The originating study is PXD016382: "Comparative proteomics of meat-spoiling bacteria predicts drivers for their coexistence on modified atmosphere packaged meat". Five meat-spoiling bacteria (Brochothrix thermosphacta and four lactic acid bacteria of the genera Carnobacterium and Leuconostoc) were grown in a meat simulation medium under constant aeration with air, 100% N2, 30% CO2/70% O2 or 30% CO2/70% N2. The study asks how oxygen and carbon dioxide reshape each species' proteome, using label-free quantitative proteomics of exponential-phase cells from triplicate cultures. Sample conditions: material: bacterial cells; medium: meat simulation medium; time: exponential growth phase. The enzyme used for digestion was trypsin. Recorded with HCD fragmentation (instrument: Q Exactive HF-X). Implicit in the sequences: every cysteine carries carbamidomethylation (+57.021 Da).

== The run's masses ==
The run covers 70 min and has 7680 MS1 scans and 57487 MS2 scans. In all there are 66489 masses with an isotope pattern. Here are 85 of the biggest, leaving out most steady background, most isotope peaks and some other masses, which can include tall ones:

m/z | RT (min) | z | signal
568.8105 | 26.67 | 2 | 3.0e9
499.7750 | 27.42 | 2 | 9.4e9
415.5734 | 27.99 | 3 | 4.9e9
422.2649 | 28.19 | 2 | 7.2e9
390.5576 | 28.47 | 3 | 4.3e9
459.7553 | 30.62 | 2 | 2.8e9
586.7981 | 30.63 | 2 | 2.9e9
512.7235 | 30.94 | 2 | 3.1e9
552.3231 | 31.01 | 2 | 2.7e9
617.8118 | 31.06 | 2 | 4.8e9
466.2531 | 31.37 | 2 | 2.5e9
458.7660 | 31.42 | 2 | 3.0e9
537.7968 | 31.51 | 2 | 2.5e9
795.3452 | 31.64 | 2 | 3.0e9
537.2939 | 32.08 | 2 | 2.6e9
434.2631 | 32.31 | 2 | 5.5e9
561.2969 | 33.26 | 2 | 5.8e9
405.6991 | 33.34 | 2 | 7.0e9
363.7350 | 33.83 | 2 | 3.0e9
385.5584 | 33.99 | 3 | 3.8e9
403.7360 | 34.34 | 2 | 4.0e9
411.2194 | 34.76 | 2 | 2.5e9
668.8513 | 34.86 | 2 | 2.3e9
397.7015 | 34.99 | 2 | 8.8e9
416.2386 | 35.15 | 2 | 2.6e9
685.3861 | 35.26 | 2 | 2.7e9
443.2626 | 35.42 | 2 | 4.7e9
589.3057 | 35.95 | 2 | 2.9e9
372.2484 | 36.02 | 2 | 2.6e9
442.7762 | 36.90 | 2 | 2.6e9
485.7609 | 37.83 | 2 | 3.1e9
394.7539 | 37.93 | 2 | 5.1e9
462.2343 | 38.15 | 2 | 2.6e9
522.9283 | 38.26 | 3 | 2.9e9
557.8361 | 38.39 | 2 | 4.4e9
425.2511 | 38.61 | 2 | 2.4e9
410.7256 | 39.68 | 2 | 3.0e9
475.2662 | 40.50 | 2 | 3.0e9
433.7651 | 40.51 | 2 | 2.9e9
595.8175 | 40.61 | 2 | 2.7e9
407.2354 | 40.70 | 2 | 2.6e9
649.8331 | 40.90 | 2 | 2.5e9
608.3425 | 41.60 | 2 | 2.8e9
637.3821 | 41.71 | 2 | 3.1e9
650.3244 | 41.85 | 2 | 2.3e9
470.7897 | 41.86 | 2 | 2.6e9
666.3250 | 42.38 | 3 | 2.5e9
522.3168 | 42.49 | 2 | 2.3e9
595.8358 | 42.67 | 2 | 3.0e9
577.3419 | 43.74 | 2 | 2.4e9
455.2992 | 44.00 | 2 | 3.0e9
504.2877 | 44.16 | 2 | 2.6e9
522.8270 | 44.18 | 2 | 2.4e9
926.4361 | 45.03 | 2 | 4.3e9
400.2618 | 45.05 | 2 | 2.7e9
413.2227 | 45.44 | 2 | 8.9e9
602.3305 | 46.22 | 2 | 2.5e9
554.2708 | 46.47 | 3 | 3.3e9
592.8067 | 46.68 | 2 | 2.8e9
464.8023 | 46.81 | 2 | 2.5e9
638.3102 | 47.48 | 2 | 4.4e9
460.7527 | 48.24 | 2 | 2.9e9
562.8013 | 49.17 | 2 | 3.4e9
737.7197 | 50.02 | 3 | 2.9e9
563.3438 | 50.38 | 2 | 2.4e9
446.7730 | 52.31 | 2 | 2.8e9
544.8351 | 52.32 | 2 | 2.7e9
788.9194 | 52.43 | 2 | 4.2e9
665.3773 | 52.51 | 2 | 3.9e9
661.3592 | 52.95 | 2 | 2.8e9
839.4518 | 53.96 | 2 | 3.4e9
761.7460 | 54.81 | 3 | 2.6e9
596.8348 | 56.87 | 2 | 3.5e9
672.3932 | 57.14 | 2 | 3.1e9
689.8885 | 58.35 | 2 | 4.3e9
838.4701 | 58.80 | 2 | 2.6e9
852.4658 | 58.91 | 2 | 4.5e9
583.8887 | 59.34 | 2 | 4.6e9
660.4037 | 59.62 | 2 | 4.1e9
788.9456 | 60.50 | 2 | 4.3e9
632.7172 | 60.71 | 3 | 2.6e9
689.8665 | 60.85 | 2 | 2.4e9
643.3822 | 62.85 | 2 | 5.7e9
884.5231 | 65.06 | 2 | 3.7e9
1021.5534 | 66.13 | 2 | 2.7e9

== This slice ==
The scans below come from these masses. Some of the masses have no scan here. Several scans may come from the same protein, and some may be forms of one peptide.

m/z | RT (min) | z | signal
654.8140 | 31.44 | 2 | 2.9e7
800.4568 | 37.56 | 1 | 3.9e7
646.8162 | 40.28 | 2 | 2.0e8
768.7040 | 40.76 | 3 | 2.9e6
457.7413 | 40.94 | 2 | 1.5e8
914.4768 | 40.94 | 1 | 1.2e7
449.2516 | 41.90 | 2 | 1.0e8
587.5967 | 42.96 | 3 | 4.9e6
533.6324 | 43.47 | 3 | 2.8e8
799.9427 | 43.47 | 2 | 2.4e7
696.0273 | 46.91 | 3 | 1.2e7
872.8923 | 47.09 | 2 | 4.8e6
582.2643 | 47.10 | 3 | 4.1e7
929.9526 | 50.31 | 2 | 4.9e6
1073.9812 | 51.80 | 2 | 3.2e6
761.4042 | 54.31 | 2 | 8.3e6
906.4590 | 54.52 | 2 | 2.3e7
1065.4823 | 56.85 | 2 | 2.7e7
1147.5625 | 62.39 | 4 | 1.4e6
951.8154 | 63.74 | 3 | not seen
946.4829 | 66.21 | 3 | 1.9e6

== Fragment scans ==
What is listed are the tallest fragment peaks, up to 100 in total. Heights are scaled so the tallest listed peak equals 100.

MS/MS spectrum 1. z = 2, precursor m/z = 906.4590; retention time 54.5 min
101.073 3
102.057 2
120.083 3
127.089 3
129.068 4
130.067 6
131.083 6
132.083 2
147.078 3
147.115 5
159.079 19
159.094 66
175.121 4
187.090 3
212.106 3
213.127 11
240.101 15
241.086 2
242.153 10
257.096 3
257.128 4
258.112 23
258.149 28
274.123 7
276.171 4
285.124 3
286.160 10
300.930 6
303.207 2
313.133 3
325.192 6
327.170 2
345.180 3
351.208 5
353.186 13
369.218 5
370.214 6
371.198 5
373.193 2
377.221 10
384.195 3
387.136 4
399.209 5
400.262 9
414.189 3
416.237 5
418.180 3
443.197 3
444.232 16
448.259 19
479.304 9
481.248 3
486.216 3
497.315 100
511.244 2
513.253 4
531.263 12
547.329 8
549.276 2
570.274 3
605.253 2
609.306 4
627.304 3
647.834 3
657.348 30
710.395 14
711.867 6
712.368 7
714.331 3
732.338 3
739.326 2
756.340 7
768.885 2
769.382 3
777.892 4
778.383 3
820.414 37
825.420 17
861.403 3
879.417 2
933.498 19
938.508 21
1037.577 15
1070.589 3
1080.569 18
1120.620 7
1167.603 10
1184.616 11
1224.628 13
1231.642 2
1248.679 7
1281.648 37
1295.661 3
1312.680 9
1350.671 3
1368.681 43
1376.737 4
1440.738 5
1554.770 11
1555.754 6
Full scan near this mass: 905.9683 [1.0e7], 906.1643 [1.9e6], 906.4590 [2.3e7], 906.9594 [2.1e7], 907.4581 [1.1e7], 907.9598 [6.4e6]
Peak assignments:
m/z 120.083: Imm-F
m/z 131.083: a2
m/z 147.115: y1
m/z 159.079: b2
m/z 159.094: Imm-W
m/z 258.149: b3
m/z 274.123: internal WS
m/z 286.160: internal VW
m/z 303.207: y3
m/z 351.208: internal PPGV
m/z 373.193: internal VWS
m/z 400.262: y4
m/z 416.237: a4
m/z 444.232: b4
m/z 497.315: y5
m/z 513.253: b5-H2O
m/z 531.263: b5
m/z 570.274: b6-H2O
m/z 627.304: b7-H2O
m/z 657.348: y6
m/z 714.331: b8-H2O
m/z 732.338: b8
m/z 768.885: y14-H2O²⁺
m/z 769.382: y14-H2O²⁺ M+1
m/z 777.892: y14²⁺
m/z 820.414: y7
m/z 861.403: b9-H2O
m/z 879.417: b9
m/z 933.498: y8
m/z 1080.569: y9
m/z 1167.603: y10
m/z 1224.628: y11
m/z 1281.648: y12
m/z 1350.671: y13-H2O
m/z 1368.681: y13
m/z 1554.770: y14
Likeliest peptide: SAVWSGGSFIYCPPGVK
Confidence: confident
Alternative assignments: none in contention

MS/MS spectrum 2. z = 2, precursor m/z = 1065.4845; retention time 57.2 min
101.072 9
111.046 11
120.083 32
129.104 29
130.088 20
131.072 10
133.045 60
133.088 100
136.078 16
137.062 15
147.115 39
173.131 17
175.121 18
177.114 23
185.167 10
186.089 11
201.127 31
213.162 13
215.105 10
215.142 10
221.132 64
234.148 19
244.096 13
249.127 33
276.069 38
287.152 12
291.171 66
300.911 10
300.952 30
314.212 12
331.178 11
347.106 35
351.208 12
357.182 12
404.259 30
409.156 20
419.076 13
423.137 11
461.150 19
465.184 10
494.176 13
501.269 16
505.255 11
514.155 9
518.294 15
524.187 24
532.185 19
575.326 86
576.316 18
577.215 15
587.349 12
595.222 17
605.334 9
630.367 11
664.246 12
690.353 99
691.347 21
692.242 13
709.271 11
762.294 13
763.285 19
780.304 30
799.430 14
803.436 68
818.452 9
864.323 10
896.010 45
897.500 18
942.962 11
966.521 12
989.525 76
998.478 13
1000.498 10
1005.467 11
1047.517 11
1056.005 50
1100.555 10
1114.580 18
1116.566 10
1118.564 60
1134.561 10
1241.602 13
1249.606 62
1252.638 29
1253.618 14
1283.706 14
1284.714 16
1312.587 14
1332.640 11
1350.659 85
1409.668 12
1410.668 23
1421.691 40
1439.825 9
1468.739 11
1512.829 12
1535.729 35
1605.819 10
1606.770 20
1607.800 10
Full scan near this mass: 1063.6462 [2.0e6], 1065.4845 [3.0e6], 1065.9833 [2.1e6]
Peak assignments:
m/z 120.083: Imm-F
m/z 129.104: y1-H2O
m/z 130.088: y1-NH3
m/z 133.045: Imm-C(cam)
m/z 147.115: y1
m/z 186.089: internal AN
m/z 221.132: a2
m/z 234.148: y2
m/z 249.127: b2
m/z 276.069: internal CD
m/z 291.171: y3
m/z 347.106: internal CDA
m/z 404.259: y4
m/z 409.156: b3
m/z 423.137: internal FCD
m/z 461.150: internal CDAN
m/z 494.176: internal FCDA
m/z 501.269: y5-NH3
m/z 518.294: y5
m/z 524.187: b4
m/z 575.326: y6
m/z 577.215: b5-H2O
m/z 595.222: b5
m/z 690.353: y7
m/z 692.242: b6-NH3
m/z 709.271: b6
m/z 762.294: b7-H2O
m/z 763.285: b7-NH3
m/z 780.304: b7
m/z 803.436: y8
m/z 864.323: b8-NH3
m/z 989.525: y9
m/z 1100.555: y10-H2O
m/z 1118.564: y10
m/z 1249.606: y11
m/z 1332.640: y12-H2O
m/z 1350.659: y12
m/z 1421.691: y13
m/z 1535.729: y14
m/z 1606.770: y15
Likeliest peptide: TFCDANATMEWIDGNIGSK
Confidence: confident
Alternative assignments: none in contention

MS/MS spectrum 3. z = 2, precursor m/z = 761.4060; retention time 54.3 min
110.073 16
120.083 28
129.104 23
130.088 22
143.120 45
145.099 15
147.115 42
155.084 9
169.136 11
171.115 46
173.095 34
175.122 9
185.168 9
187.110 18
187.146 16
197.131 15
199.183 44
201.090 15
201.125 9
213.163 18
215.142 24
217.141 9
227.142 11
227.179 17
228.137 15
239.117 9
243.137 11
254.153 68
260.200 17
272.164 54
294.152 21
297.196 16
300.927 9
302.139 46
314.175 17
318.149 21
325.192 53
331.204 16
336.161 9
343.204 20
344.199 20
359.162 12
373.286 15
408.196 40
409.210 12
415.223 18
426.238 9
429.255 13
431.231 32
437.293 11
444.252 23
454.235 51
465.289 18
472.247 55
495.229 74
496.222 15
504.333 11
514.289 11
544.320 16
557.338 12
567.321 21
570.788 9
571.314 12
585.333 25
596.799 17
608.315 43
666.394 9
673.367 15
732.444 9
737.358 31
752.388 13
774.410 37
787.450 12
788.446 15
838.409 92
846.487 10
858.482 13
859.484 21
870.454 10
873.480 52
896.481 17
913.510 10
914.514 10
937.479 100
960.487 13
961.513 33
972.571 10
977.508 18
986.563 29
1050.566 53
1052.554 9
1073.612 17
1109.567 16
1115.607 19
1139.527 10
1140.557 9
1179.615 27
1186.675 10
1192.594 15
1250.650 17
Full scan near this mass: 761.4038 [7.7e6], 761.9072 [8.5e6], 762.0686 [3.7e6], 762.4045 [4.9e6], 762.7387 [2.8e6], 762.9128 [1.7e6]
Peak assignments:
m/z 129.104: y1-H2O
m/z 130.088: y1-NH3
m/z 143.120: a2
m/z 145.099: internal TA-CO
m/z 147.115: y1
m/z 155.084: internal TA-H2O
m/z 171.115: b2
m/z 173.095: internal TA
m/z 185.168: internal IV-CO
m/z 187.146: internal LT-CO
m/z 197.131: internal LT-H2O
m/z 201.090: internal AE
m/z 201.125: internal VT
m/z 213.163: internal IV
m/z 215.142: internal LT
m/z 243.137: internal EI
m/z 254.153: b3-H2O
m/z 272.164: b3
m/z 294.152: y2
m/z 302.139: internal TAE
m/z 314.175: internal AEI
m/z 325.192: b4-H2O
m/z 343.204: b4
m/z 344.199: y3-CH4SO
m/z 408.196: y3
m/z 415.223: internal LTAE
m/z 431.231: y4-CH4SO
m/z 444.252: a5
m/z 454.235: b5-H2O
m/z 472.247: b5
m/z 495.229: y4
m/z 544.320: y5-CH4SO
m/z 557.338: a6
m/z 567.321: b6-H2O
m/z 585.333: b6
m/z 608.315: y5
m/z 666.394: b7-H2O
m/z 737.358: y6
m/z 774.410: y7-CH4SO
m/z 838.409: y7
m/z 873.480: y8-CH4SO
m/z 896.481: b9-H2O
m/z 937.479: y8
m/z 986.563: y9-CH4SO
m/z 1050.566: y9
m/z 1115.607: y10-CH4SO
m/z 1179.615: y10
m/z 1250.650: y11
Likeliest peptide: GLTAEIVTEISNM(+15.99)K
Confidence: confident
Alternative assignments: none in contention
Probable co-eluting peptide: IITHPNFNGNTLDNDIMLIK, charge 3, m/z 761.74; its peaks: b2 227.179, y2 260.200, y3 373.286, b4 465.289, y6 732.444, y7 846.487, y8 961.513

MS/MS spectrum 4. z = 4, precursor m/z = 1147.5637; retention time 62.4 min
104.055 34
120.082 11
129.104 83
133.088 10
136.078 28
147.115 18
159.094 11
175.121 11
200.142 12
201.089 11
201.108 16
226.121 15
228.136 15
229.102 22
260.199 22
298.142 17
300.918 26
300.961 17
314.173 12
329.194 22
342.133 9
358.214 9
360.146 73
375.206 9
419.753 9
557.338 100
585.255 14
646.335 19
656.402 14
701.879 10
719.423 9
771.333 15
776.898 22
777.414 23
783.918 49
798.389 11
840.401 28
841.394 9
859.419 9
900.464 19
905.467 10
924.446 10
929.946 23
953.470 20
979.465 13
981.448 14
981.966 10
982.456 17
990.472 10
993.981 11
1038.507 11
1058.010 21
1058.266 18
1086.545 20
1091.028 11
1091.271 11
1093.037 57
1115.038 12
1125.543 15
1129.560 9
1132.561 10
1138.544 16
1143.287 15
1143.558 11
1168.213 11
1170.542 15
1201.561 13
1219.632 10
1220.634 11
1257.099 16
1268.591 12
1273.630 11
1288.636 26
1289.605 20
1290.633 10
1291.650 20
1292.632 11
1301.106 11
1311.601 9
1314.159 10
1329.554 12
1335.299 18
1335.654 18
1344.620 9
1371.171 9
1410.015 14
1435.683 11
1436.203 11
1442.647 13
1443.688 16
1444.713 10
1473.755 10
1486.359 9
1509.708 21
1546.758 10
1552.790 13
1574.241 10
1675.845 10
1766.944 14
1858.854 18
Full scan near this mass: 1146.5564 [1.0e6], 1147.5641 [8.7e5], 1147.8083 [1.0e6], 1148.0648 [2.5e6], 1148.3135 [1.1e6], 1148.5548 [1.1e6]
Peak assignments:
m/z 104.055: Imm-M
m/z 120.082: Imm-F
m/z 129.104: y1-H2O
m/z 136.078: Imm-Y
m/z 147.115: y1
m/z 159.094: Imm-W
m/z 201.108: a2
m/z 229.102: b2
m/z 260.199: y2
m/z 298.142: internal PAE
m/z 314.173: internal AEI
m/z 342.133: b3-H2O
m/z 360.146: b3
m/z 557.338: y5
m/z 585.255: b5
m/z 656.402: y6
m/z 771.333: b6
m/z 859.419: b15²⁺
m/z 900.464: y8
m/z 929.946: y17²⁺
m/z 981.448: b17²⁺
m/z 993.981: y18²⁺
m/z 1086.545: y9
m/z 1143.287: prec-NH3⁴⁺
m/z 1201.561: y10
m/z 1257.099: y22²⁺
m/z 1301.106: b22²⁺
m/z 1329.554: b12
m/z 1371.171: y24²⁺
m/z 1410.015: y37³⁺
m/z 1435.683: y25²⁺
m/z 1442.647: b13
m/z 1858.854: y17
Likeliest peptide: MPMPQWGGDLSELKFEDITYYVKPSEGTVSDWDEVPAEIK
Confidence: probable
Alternative assignments: none in contention

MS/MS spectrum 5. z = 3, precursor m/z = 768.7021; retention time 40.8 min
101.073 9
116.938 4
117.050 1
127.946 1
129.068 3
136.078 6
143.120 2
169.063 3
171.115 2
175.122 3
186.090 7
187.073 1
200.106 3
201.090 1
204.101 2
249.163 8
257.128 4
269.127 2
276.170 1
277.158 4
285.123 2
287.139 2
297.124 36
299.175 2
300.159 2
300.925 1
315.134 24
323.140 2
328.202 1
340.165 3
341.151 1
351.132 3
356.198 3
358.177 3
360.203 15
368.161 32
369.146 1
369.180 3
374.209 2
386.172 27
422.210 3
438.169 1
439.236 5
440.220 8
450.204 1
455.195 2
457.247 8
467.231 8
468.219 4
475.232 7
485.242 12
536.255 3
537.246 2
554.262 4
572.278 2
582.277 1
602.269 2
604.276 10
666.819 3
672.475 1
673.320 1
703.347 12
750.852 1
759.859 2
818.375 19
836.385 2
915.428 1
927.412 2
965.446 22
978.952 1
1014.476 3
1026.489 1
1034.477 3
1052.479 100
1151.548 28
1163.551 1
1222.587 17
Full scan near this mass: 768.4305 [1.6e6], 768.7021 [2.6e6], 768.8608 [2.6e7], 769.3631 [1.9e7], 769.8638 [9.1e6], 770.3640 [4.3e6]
Peak assignments:
m/z 101.073: Imm-Q
m/z 136.078: Imm-Y
m/z 249.163: a2
m/z 277.158: b2
m/z 422.210: y3
m/z 468.219: y7²⁺
m/z 536.255: y4
m/z 582.277: y9²⁺
m/z 673.320: y5
m/z 836.385: y6
m/z 978.952: y17²⁺
m/z 1014.476: y18²⁺
m/z 1163.551: y9
Likeliest peptide: YLAGASAQYESEVVYHNM(+15.99)QK
Confidence: probable
Alternative assignments: none in contention

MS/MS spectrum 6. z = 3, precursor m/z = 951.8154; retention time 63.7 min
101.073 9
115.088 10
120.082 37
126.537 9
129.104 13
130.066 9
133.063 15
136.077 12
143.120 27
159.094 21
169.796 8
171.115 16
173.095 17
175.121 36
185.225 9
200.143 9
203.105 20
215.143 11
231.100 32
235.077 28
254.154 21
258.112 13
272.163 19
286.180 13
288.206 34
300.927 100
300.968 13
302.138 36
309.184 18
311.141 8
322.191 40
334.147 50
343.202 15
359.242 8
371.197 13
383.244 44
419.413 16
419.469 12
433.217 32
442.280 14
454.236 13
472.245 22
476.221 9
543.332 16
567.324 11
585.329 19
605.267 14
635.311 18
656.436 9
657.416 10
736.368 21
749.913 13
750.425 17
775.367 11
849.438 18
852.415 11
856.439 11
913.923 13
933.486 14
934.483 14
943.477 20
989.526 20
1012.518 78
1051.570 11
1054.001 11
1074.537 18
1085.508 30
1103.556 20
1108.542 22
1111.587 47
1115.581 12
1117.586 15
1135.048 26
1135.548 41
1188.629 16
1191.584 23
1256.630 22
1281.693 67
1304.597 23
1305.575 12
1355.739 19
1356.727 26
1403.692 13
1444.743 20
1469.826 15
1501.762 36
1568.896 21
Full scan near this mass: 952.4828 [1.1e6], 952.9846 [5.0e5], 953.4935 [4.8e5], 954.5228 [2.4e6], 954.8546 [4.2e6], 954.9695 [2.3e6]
Against scan 3, this peptide measures about 1331.63 Da heavier. Shared peaks include that scan's b2, b3, b4, b5 and b6.
Peak assignments:
m/z 101.073: Imm-Q
m/z 120.082: Imm-F
m/z 143.120: a2
m/z 159.094: Imm-W
m/z 171.115: b2
m/z 175.121: y1
m/z 254.154: b3-H2O
m/z 272.163: b3
m/z 286.180: internal LTA
m/z 322.191: y2
m/z 343.202: b4
m/z 454.236: b5-H2O
m/z 472.245: b5
m/z 567.324: b6-H2O
m/z 585.329: b6
m/z 913.923: y14²⁺
m/z 1085.508: y17²⁺
m/z 1108.542: y8
m/z 1135.048: y18²⁺
m/z 1135.548: y18²⁺ M+1
m/z 1191.584: y19²⁺
Likeliest peptide: GLTAEIVTEISNMKEEPQWM(+15.99)LDFR
Confidence: probable
Alternative assignments: none in contention
Probable co-eluting peptide: TEATGYGLVYLTDEMLK, charge 2, m/z 952.49; its peaks: b2 231.100, b3 302.138, y5 635.311, y6 736.368, y8 1012.518, y9 1111.587, y11 1281.693

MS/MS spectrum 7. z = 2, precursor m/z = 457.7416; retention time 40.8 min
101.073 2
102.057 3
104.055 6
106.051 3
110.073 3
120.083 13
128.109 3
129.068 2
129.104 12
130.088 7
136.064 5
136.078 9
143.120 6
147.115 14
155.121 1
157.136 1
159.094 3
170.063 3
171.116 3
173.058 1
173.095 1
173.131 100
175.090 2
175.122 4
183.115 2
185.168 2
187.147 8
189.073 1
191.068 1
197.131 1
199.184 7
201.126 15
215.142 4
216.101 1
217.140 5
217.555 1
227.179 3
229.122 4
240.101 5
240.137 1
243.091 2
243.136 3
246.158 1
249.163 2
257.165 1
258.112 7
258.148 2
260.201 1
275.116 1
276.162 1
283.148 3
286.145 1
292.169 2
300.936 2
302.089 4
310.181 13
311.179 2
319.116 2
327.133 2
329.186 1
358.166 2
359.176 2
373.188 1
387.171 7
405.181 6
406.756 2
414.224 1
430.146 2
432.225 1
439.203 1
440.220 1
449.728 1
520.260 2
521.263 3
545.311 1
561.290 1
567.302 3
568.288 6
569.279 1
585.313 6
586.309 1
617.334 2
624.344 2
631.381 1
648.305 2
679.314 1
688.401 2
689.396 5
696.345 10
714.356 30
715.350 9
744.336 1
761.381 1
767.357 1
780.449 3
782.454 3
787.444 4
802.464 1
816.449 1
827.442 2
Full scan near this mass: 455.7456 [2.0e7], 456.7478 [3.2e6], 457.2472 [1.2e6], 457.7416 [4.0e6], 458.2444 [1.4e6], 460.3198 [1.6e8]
Peak assignments:
m/z 101.073: Imm-Q
m/z 102.057: Imm-E
m/z 120.083: Imm-F
m/z 129.104: y1-H2O
m/z 130.088: y1-NH3
m/z 136.078: Imm-Y
m/z 147.115: y1
m/z 173.131: a2
m/z 183.115: b2-H2O
m/z 201.126: b2
m/z 215.142: internal LE-CO
m/z 240.101: internal EQ-H2O
m/z 243.136: internal LE
m/z 258.112: internal EQ
m/z 292.169: y2-H2O
m/z 310.181: y2
m/z 387.171: internal EQF-H2O
m/z 405.181: internal EQF
m/z 414.224: y6²⁺
m/z 439.203: internal QFY
m/z 440.220: b4-H2O
m/z 567.302: y4-H2O
m/z 568.288: y4-NH3
m/z 585.313: y4
m/z 696.345: y5-H2O
m/z 714.356: y5
m/z 827.442: y6
Likeliest peptide: SLEQFYK
Confidence: probable
Alternative assignments: none in contention

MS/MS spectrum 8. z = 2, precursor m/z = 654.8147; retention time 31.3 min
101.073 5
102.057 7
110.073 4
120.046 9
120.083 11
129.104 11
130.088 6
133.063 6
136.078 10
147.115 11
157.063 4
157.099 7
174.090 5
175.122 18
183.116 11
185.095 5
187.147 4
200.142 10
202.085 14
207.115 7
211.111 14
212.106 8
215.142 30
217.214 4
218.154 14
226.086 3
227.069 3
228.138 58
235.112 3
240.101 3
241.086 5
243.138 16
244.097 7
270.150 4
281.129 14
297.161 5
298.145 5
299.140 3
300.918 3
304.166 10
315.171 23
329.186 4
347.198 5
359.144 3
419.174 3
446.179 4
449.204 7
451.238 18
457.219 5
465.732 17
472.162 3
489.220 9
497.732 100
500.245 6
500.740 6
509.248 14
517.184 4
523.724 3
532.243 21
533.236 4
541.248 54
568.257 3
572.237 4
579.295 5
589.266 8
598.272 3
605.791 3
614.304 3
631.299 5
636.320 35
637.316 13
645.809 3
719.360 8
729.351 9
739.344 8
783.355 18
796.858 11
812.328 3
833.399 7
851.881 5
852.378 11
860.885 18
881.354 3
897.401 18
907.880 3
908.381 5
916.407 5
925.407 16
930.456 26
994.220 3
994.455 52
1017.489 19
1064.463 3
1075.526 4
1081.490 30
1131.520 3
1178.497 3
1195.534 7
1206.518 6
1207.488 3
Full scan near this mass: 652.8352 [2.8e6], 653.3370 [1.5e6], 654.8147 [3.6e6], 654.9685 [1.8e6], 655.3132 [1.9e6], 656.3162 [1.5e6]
Peak assignments:
m/z 101.073: Imm-Q
m/z 102.057: Imm-E
m/z 120.083: Imm-F
m/z 157.099: internal SP-CO
m/z 174.090: internal NS-CO
m/z 175.122: y1
m/z 185.095: internal SP
m/z 200.142: a2
m/z 202.085: internal NS
m/z 211.111: b2-NH3
m/z 212.106: internal PN
m/z 228.138: b2
m/z 281.129: internal NSP-H2O
m/z 297.161: b3-H2O
m/z 298.145: b3-NH3
m/z 299.140: internal NSP
m/z 304.166: y2
m/z 315.171: b3
m/z 359.144: internal PNM(+15.99)
m/z 446.179: internal SPNM(+15.99)
m/z 449.204: y7²⁺
m/z 451.238: y3
m/z 465.732: y8-CH4SO²⁺
m/z 489.220: y8-NH3²⁺
m/z 497.732: y8²⁺
m/z 509.248: b5-NH3
m/z 532.243: y9-H2O²⁺
m/z 541.248: y9²⁺
m/z 579.295: y4
m/z 589.266: y10-H2O²⁺
m/z 598.272: y10²⁺
m/z 636.320: y5
m/z 645.809: prec-H2O²⁺
m/z 719.360: y6-CH4SO
m/z 783.355: y6
m/z 833.399: y7-CH4SO
m/z 897.401: y7
m/z 930.456: y8-CH4SO
m/z 994.455: y8
m/z 1017.489: y9-CH4SO
m/z 1064.463: y9-NH3
m/z 1081.490: y9
m/z 1178.497: y10-NH3
m/z 1195.534: y10
Likeliest peptide: INSPNM(+15.99)GQFER
Confidence: confident
Alternative assignments: none in contention

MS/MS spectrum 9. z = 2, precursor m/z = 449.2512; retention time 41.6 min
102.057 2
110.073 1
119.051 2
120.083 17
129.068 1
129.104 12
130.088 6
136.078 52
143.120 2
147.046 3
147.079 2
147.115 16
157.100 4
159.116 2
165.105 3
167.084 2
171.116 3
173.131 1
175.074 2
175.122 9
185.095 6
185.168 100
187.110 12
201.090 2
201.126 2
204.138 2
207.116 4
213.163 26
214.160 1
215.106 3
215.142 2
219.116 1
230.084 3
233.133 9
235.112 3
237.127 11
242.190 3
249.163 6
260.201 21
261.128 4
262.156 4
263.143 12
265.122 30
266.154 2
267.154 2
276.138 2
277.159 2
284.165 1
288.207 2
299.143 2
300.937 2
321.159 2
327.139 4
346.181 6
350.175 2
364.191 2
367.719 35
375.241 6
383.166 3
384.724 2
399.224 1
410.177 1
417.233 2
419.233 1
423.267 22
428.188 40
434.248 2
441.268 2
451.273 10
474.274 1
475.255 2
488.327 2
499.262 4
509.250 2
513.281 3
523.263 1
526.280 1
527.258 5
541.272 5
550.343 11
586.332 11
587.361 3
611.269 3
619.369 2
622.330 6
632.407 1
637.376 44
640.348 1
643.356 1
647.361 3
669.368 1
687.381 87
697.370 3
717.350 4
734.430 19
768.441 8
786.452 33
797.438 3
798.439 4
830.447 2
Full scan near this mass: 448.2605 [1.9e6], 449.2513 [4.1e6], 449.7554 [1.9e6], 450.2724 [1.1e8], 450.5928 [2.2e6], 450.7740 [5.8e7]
Peak assignments:
m/z 136.078: Imm-Y
m/z 175.122: y1
m/z 233.133: a2
m/z 261.128: b2
m/z 266.154: internal PSV-H2O
m/z 284.165: internal PSV
m/z 288.207: y2
m/z 350.175: internal SVY
m/z 367.719: y6²⁺
m/z 434.248: y3-NH3
m/z 451.273: y3
m/z 550.343: y4
m/z 619.369: y5-H2O
m/z 637.376: y5
m/z 734.430: y6
Likeliest peptide: YPSVYLR
Confidence: confident
Alternative assignments: none in contention

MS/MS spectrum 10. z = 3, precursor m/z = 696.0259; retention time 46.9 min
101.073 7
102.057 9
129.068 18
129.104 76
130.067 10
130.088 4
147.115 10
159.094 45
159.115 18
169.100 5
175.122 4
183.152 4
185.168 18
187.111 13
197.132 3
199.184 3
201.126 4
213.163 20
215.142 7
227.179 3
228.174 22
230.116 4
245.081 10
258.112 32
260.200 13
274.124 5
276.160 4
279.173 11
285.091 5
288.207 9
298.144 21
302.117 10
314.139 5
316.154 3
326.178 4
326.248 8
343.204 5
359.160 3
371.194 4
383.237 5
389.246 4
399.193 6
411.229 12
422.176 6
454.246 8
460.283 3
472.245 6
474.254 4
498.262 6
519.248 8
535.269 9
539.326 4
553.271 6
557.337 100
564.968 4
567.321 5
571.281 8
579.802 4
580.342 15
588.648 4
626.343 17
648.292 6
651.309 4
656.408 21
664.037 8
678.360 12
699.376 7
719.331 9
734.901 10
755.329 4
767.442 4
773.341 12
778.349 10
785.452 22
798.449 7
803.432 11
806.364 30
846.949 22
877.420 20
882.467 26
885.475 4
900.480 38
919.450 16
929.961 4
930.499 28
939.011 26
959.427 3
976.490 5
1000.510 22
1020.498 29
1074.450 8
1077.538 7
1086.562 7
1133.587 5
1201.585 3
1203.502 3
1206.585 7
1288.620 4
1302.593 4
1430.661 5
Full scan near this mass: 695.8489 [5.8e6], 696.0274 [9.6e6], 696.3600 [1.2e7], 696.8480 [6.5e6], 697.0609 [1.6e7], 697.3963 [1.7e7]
Against scan 4, the neutral mass is about 2501.17 Da lighter. Recurring here: scan 4's y1, y2, y5, y6, y8, y9, y10 and y17²⁺.
Peak assignments:
m/z 102.057: Imm-E
m/z 129.104: y1-H2O
m/z 130.088: y1-NH3
m/z 147.115: y1
m/z 159.094: Imm-W
m/z 228.174: b2
m/z 260.200: y2
m/z 279.173: y5²⁺
m/z 298.144: internal PAE
m/z 314.139: internal PSE
m/z 326.178: internal EVP
m/z 389.246: y3
m/z 411.229: internal PAEI
m/z 460.283: y4
m/z 535.269: y9-NH3²⁺
m/z 539.326: y5-H2O
m/z 557.337: y5
m/z 571.281: internal PSEGTV
m/z 651.309: b12²⁺
m/z 656.408: y6
m/z 699.376: b7
m/z 767.442: y7-H2O
m/z 785.452: y7
m/z 798.449: b8
m/z 882.467: y8-H2O
m/z 885.475: b9
m/z 900.480: y8
m/z 929.961: y17²⁺
m/z 1000.510: b10
m/z 1086.562: y9
m/z 1201.585: y10
m/z 1288.620: y11
m/z 1430.661: b13
Likeliest peptide: VKPSEGTVSDWDEVPAEIK
Confidence: confident
Alternative assignments: none in contention

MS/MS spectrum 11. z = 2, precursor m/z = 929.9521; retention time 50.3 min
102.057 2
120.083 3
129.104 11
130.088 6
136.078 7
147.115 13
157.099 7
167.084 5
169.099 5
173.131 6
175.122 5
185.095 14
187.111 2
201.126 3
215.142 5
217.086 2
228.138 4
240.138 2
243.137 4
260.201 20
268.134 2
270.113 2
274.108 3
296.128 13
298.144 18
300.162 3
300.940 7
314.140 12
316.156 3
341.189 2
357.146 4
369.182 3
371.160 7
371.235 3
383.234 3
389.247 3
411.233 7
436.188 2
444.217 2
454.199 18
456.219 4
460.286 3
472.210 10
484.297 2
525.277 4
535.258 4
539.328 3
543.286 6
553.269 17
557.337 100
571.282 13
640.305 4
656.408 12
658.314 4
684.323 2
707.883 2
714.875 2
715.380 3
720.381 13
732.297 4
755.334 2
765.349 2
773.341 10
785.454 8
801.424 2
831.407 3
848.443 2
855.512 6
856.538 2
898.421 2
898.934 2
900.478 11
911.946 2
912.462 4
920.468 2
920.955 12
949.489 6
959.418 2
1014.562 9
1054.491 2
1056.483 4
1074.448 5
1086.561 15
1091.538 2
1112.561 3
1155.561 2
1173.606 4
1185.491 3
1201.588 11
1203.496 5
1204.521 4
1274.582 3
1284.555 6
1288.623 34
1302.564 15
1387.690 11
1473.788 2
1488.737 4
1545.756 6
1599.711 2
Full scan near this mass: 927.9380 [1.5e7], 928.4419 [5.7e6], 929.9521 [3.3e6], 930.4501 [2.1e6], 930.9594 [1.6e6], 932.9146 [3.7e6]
Against scan 10, this peptide measures about 227.17 Da lighter. Shared peaks include that scan's y4, y5, y6, y7, y8, y9, y10 and y11. Shifted by that mass: that scan's b7 to 472.210 (b5 here), b8 to 571.282 (b6 here), b9 to 658.314 (b7 here), b10 to 773.341 (b8 here), b13 to 1203.496 (b11 here).
Peak assignments:
m/z 102.057: Imm-E
m/z 129.104: y1-H2O
m/z 130.088: y1-NH3
m/z 147.115: y1
m/z 157.099: a2
m/z 167.084: b2-H2O
m/z 169.099: internal PA
m/z 173.131: internal TV-CO
m/z 185.095: b2
m/z 187.111: internal VS
m/z 201.126: internal TV
m/z 215.142: internal EI-CO
m/z 217.086: internal SE
m/z 243.137: internal EI
m/z 260.201: y2
m/z 274.108: internal SEG
m/z 296.128: b3-H2O
m/z 298.144: internal PAE
m/z 314.140: b3
m/z 371.160: b4
m/z 371.235: y3-H2O
m/z 389.247: y3
m/z 444.217: a5
m/z 454.199: b5-H2O
m/z 460.286: y4
m/z 472.210: b5
m/z 539.328: y5-H2O
m/z 543.286: a6
m/z 553.269: b6-H2O
m/z 557.337: y5
m/z 571.282: b6
m/z 640.305: b7-H2O
m/z 656.408: y6
m/z 658.314: b7
m/z 755.334: b8-H2O
m/z 773.341: b8
m/z 785.454: y7
m/z 900.478: y8
m/z 920.955: prec-H2O²⁺
m/z 959.418: b9
m/z 1074.448: b10
m/z 1086.561: y9
m/z 1185.491: b11-H2O
m/z 1201.588: y10
m/z 1203.496: b11
m/z 1284.555: b12-H2O
m/z 1288.623: y11
m/z 1302.564: b12
m/z 1387.690: y12
m/z 1488.737: y13
m/z 1545.756: y14
m/z 1599.711: b15
Likeliest peptide: PSEGTVSDWDEVPAEIK
Confidence: confident
Alternative assignments: none in contention

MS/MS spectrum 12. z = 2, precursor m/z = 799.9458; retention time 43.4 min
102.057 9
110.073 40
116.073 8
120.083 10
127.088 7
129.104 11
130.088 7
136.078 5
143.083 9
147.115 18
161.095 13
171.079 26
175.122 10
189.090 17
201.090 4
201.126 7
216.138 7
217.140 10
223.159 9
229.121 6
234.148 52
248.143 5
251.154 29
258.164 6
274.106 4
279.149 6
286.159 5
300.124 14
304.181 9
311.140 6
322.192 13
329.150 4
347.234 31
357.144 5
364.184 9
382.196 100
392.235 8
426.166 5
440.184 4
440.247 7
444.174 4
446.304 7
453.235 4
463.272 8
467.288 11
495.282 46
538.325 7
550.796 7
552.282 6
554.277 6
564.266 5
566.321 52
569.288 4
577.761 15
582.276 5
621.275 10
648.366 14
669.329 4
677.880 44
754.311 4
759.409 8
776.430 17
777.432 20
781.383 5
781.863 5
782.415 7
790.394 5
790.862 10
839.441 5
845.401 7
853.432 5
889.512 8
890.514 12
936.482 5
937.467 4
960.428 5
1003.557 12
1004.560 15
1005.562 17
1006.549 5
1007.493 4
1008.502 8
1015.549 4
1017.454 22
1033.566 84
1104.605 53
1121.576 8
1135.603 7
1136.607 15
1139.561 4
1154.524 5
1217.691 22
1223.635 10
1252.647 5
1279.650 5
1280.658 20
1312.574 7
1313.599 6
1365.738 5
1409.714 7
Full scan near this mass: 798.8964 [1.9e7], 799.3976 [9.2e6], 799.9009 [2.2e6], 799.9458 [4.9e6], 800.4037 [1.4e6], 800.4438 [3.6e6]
Peak assignments:
m/z 110.073: Imm-H
m/z 129.104: y1-H2O
m/z 130.088: y1-NH3
m/z 147.115: y1
m/z 201.126: internal SI
m/z 216.138: y2-H2O
m/z 217.140: a2
m/z 223.159: internal IH-CO
m/z 234.148: y2
m/z 251.154: internal IH
m/z 322.192: internal HLA
m/z 347.234: y3
m/z 364.184: b3-H2O
m/z 382.196: b3
m/z 467.288: a4
m/z 495.282: b4
m/z 538.325: a5
m/z 566.321: b5
m/z 677.880: y13²⁺
m/z 759.409: b7-H2O
m/z 1015.549: y10-H2O
m/z 1033.566: y10
m/z 1104.605: y11
m/z 1139.561: b11
m/z 1217.691: y12
m/z 1252.647: b12
m/z 1365.738: b13
Likeliest peptide: MIHLAPNTSSSIISK
Confidence: confident
Alternative assignments: none in contention
Probable co-eluting peptide: STEGSMNIQSDVLSK, charge 2, m/z 798.40; its peaks: b2 189.090, y4 446.304, y6 648.366, y7 776.430, y8 889.512, y9 1003.557

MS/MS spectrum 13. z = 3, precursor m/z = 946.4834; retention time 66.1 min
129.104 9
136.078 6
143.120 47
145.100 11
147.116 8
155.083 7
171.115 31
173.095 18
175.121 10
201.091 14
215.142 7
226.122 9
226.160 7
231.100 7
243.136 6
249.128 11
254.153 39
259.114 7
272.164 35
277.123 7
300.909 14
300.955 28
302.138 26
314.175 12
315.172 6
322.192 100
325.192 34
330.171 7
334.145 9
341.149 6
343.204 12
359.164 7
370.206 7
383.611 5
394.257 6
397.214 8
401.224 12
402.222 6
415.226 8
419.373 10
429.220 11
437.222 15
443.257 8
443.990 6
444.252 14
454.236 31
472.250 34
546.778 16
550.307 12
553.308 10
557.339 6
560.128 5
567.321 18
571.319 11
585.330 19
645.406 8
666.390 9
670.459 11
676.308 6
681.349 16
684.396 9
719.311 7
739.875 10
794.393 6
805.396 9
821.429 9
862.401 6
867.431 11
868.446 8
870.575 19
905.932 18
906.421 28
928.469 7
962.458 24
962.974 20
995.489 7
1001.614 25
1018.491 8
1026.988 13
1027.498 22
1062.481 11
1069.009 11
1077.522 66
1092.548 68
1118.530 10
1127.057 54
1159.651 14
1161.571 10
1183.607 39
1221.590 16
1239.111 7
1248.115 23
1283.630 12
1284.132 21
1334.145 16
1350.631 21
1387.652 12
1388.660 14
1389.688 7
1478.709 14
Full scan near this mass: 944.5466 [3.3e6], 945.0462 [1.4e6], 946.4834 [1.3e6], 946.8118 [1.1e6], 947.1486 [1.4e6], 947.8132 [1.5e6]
Against scan 6, the neutral mass is about 16.00 Da lighter. Recurring here: scan 6's b2, b3, b4, b5, b6, y1 and y2. Shifted by that mass, divided by the ion's charge: that scan's y8 to 1092.548, y14²⁺ to 905.932, y17²⁺ to 1077.522, y18²⁺ to 1127.057, y19²⁺ to 1183.607.
Peak assignments:
m/z 143.120: a2
m/z 145.100: internal TA-CO
m/z 155.083: internal TA-H2O
m/z 171.115: b2
m/z 173.095: internal TA
m/z 175.121: y1
m/z 201.091: internal AE
m/z 215.142: internal LT
m/z 226.122: internal PQ
m/z 231.100: internal TE
m/z 243.136: internal EI
m/z 254.153: b3-H2O
m/z 272.164: b3
m/z 302.138: internal TAE
m/z 314.175: internal AEI
m/z 315.172: internal ISN
m/z 322.192: y2
m/z 325.192: b4-H2O
m/z 330.171: internal VTE
m/z 343.204: b4
m/z 415.226: internal LTAE
m/z 437.222: y3
m/z 443.257: internal EIVT
m/z 444.252: a5
m/z 454.236: b5-H2O
m/z 472.250: b5
m/z 546.778: y8²⁺
m/z 550.307: y4
m/z 557.339: a6
m/z 567.321: b6-H2O
m/z 585.330: b6
m/z 666.390: b7-H2O
m/z 681.349: y5
m/z 684.396: b7
m/z 739.875: y11²⁺
m/z 805.396: y12²⁺
m/z 862.401: y13²⁺
m/z 867.431: y6
m/z 905.932: y14²⁺
m/z 962.458: y15²⁺
m/z 995.489: y7
m/z 1018.491: y16-NH3²⁺
m/z 1026.988: y16²⁺
m/z 1027.498: y16²⁺ M+1
m/z 1069.009: y17-NH3²⁺
m/z 1077.522: y17²⁺
m/z 1092.548: y8
m/z 1118.530: y18-NH3²⁺
m/z 1127.057: y18²⁺
m/z 1183.607: y19²⁺
m/z 1221.590: y9
m/z 1239.111: y20-H2O²⁺
m/z 1248.115: y20²⁺
m/z 1283.630: y21²⁺
m/z 1284.132: y21²⁺ M+1
m/z 1334.145: y22²⁺
m/z 1350.631: y10
m/z 1478.709: y11
Likeliest peptide: GLTAEIVTEISNMKEEPQWMLDFR
Confidence: confident
Alternative assignments: none in contention

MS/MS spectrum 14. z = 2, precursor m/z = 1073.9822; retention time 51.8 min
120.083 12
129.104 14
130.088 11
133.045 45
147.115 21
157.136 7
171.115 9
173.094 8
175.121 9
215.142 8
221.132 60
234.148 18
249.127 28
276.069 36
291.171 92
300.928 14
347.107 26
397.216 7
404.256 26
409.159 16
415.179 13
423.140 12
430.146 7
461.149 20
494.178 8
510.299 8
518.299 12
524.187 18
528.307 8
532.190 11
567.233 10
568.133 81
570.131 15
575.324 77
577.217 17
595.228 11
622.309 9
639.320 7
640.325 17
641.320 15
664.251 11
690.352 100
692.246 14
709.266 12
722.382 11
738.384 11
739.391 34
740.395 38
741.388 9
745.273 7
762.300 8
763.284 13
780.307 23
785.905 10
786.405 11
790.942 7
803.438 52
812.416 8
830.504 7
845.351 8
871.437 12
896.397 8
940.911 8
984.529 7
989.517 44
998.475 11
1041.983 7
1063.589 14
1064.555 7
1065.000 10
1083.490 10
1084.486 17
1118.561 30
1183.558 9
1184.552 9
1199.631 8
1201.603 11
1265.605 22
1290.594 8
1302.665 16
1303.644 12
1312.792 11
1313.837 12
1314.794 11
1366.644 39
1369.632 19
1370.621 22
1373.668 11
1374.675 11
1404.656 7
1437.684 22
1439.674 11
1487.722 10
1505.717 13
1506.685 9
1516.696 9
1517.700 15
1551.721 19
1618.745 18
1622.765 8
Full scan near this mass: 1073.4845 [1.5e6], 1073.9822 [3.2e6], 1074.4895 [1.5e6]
Peak assignments:
m/z 120.083: Imm-F
m/z 129.104: y1-H2O
m/z 130.088: y1-NH3
m/z 133.045: Imm-C(cam)
m/z 147.115: y1
m/z 171.115: internal IG
m/z 173.094: internal AT
m/z 221.132: a2
m/z 234.148: y2
m/z 249.127: b2
m/z 276.069: internal CD
m/z 291.171: y3
m/z 347.107: internal CDA
m/z 404.256: y4
m/z 409.159: b3
m/z 423.140: internal FCD
m/z 461.149: internal CDAN
m/z 494.178: internal FCDA
m/z 518.299: y5
m/z 524.187: b4
m/z 567.233: a5
m/z 575.324: y6
m/z 577.217: b5-H2O
m/z 595.228: b5
m/z 690.352: y7
m/z 692.246: b6-NH3
m/z 709.266: b6
m/z 762.300: b7-H2O
m/z 763.284: b7-NH3
m/z 780.307: b7
m/z 786.405: y8-NH3
m/z 803.438: y8
m/z 940.911: y17-NH3²⁺
m/z 989.517: y9
m/z 1118.561: y10
m/z 1201.603: y11-CH4SO
m/z 1265.605: y11
m/z 1366.644: y12
m/z 1437.684: y13
m/z 1487.722: y14-CH4SO
m/z 1551.721: y14
m/z 1622.765: y15
Likeliest peptide: TFCDANATM(+15.99)EWIDGNIGSK as its M+1 isotope
Confidence: confident
Alternative assignments: none in contention

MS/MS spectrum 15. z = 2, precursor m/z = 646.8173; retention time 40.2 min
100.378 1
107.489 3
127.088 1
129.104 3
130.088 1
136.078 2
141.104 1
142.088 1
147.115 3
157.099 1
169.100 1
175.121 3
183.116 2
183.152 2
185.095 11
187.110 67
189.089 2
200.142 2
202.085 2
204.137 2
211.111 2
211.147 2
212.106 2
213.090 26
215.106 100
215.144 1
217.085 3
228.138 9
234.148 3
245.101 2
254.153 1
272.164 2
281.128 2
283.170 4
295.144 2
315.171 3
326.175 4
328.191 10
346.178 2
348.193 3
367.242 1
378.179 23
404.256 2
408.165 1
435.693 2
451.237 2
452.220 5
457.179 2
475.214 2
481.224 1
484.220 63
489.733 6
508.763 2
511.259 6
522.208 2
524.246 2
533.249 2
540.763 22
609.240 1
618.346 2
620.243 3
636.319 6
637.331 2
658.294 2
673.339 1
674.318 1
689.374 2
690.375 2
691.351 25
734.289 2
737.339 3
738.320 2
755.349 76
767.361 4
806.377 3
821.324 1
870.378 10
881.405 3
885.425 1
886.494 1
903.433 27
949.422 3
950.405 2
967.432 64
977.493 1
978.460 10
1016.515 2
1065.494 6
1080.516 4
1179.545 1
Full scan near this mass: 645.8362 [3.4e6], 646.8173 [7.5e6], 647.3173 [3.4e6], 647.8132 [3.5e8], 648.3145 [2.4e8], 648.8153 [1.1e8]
Against scan 8, the neutral mass is about 15.99 Da lighter. Recurring here: scan 8's b2, b3, y1, y3 and y5. Moved by the same mass, divided by the ion's charge: scan 8's y6 to 767.361, y7 to 881.405, y8 to 978.460, y8²⁺ to 489.733, y9 to 1065.494.
Peak assignments:
m/z 175.121: y1
m/z 200.142: a2
m/z 211.111: b2-NH3
m/z 228.138: b2
m/z 315.171: b3
m/z 451.237: y3
m/z 481.224: y8-NH3²⁺
m/z 489.733: y8²⁺
m/z 524.246: y9-H2O²⁺
m/z 533.249: y9²⁺
m/z 636.319: y5
m/z 767.361: y6
m/z 881.405: y7
m/z 978.460: y8
m/z 1065.494: y9
m/z 1179.545: y10
Likeliest peptide: INSPNMGQFER
Confidence: probable
Alternative assignments: none in contention

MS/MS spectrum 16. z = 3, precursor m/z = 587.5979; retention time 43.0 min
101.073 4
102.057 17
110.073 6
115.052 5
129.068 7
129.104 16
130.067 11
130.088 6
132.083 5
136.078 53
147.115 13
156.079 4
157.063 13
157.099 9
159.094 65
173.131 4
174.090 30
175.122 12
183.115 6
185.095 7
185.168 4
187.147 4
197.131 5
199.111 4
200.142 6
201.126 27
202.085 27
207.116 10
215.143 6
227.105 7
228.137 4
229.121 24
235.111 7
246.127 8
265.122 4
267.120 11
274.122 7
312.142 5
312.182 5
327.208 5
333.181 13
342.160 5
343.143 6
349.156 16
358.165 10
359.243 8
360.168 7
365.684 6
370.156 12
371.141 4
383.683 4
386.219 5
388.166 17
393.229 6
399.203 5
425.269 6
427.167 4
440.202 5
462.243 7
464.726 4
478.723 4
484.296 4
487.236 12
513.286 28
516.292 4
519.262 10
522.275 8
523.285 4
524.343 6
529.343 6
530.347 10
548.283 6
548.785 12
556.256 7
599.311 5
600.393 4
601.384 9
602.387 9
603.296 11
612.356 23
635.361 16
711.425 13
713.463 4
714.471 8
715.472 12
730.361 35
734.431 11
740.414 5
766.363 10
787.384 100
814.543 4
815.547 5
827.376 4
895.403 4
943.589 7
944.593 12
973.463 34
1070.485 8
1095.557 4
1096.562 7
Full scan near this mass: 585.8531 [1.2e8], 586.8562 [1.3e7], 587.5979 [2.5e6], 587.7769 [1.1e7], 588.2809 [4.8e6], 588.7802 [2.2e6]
Peak assignments:
m/z 102.057: Imm-E
m/z 110.073: Imm-H
m/z 129.104: y1-H2O
m/z 130.088: y1-NH3
m/z 136.078: Imm-Y
m/z 147.115: y1
m/z 383.683: y6²⁺
m/z 399.203: y3
m/z 556.256: b5-H2O
m/z 603.296: y5
m/z 766.363: y6
m/z 895.403: y7
Likeliest peptide: M(+15.99)PELSEYEYGFHDK
Confidence: probable
Alternative assignments: none in contention

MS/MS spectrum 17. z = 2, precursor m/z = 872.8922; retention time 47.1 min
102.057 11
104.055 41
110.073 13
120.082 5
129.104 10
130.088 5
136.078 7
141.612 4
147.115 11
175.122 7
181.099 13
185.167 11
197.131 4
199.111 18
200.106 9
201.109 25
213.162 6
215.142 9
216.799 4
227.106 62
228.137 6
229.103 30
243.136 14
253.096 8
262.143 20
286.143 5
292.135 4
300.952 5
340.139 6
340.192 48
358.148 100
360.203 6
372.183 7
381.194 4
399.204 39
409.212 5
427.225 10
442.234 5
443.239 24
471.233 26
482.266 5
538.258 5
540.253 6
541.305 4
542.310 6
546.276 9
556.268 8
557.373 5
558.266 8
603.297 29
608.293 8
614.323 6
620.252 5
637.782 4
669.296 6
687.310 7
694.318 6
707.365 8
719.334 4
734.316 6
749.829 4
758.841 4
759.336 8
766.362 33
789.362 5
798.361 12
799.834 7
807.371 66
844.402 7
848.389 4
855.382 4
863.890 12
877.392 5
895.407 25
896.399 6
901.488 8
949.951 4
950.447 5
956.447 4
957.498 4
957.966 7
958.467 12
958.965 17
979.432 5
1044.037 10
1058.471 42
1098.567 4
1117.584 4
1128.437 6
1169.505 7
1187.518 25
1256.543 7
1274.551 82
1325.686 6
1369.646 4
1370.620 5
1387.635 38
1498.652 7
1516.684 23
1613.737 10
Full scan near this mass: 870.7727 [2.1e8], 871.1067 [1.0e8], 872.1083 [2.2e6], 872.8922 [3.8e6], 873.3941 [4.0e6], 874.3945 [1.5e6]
Against scan 16, the neutral mass is about 16.00 Da lighter. Shared peaks include that scan's y1, y3, y5, y6 and y7.
Peak assignments:
m/z 102.057: Imm-E
m/z 104.055: Imm-M
m/z 110.073: Imm-H
m/z 120.082: Imm-F
m/z 129.104: y1-H2O
m/z 130.088: y1-NH3
m/z 136.078: Imm-Y
m/z 147.115: y1
m/z 199.111: internal PE-CO
m/z 201.109: a2
m/z 215.142: internal EL-CO
m/z 227.106: internal PE
m/z 229.103: b2
m/z 243.136: internal EL
m/z 253.096: internal HD
m/z 262.143: y2
m/z 340.139: b3-H2O
m/z 340.192: internal PEL
m/z 358.148: b3
m/z 381.194: y3-H2O
m/z 399.204: y3
m/z 427.225: internal PELS
m/z 443.239: a4
m/z 471.233: b4
m/z 540.253: b5-H2O
m/z 546.276: y4
m/z 556.268: internal PELSE
m/z 558.266: b5
m/z 603.297: y5
m/z 637.782: y10²⁺
m/z 669.296: b6-H2O
m/z 687.310: b6
m/z 694.318: y11²⁺
m/z 719.334: internal PELSEY
m/z 758.841: y12²⁺
m/z 766.362: y6
m/z 798.361: y13-H2O²⁺
m/z 799.834: b13²⁺
m/z 807.371: y13²⁺
m/z 863.890: prec-H2O²⁺
m/z 877.392: y7-H2O
m/z 895.407: y7
m/z 1058.471: y8
m/z 1169.505: y9-H2O
m/z 1187.518: y9
m/z 1256.543: y10-H2O
m/z 1274.551: y10
m/z 1370.620: y11-NH3
m/z 1387.635: y11
m/z 1516.684: y12
m/z 1613.737: y13
Likeliest peptide: MPELSEYEYGFHDK
Confidence: confident
Alternative assignments: none in contention

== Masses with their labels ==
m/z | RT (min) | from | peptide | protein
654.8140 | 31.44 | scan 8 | INSPNM(+15.99)GQFER | sufB
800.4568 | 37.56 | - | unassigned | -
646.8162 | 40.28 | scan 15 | INSPNMGQFER | sufB
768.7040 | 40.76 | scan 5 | YLAGASAQYESEVVYHNM(+15.99)QK | sufB
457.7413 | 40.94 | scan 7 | SLEQFYK | sufB
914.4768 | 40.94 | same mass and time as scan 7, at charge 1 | SLEQFYK | sufB
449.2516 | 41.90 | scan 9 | YPSVYLR | sufB
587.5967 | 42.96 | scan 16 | M(+15.99)PELSEYEYGFHDK | sufB
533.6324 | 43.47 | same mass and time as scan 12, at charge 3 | MIHLAPNTSSSIISK | sufB
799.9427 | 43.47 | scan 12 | MIHLAPNTSSSIISK | sufB
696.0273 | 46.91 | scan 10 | VKPSEGTVSDWDEVPAEIK | sufB
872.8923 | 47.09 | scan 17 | MPELSEYEYGFHDK | sufB
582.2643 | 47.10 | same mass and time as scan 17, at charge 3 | MPELSEYEYGFHDK | sufB
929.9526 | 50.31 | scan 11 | PSEGTVSDWDEVPAEIK | sufB
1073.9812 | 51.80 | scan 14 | TFCDANATM(+15.99)EWIDGNIGSK as its M+1 isotope | sufB
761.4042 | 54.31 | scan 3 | GLTAEIVTEISNM(+15.99)K | sufB
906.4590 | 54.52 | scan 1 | SAVWSGGSFIYCPPGVK | sufB
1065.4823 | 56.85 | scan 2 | TFCDANATMEWIDGNIGSK | sufB
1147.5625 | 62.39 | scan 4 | MPMPQWGGDLSELKFEDITYYVKPSEGTVSDWDEVPAEIK | sufB
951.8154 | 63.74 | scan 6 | GLTAEIVTEISNMKEEPQWM(+15.99)LDFR | sufB
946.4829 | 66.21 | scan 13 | GLTAEIVTEISNMKEEPQWMLDFR | sufB

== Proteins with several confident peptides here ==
- Scans 1, 2, 3, 4, 5, 6, 7, 8, 9, 10, 11, 12, 13, 14, 15, 16 and 17: 13 peptides of Fe-S cluster assembly protein SufB (sufB, A0A1D2KL64). These scans cover residues 5-18, 28-51, 54-100, 115-134, 177-193, 204-214, 276-294, 299-305 and 331-345 of its 465 residues.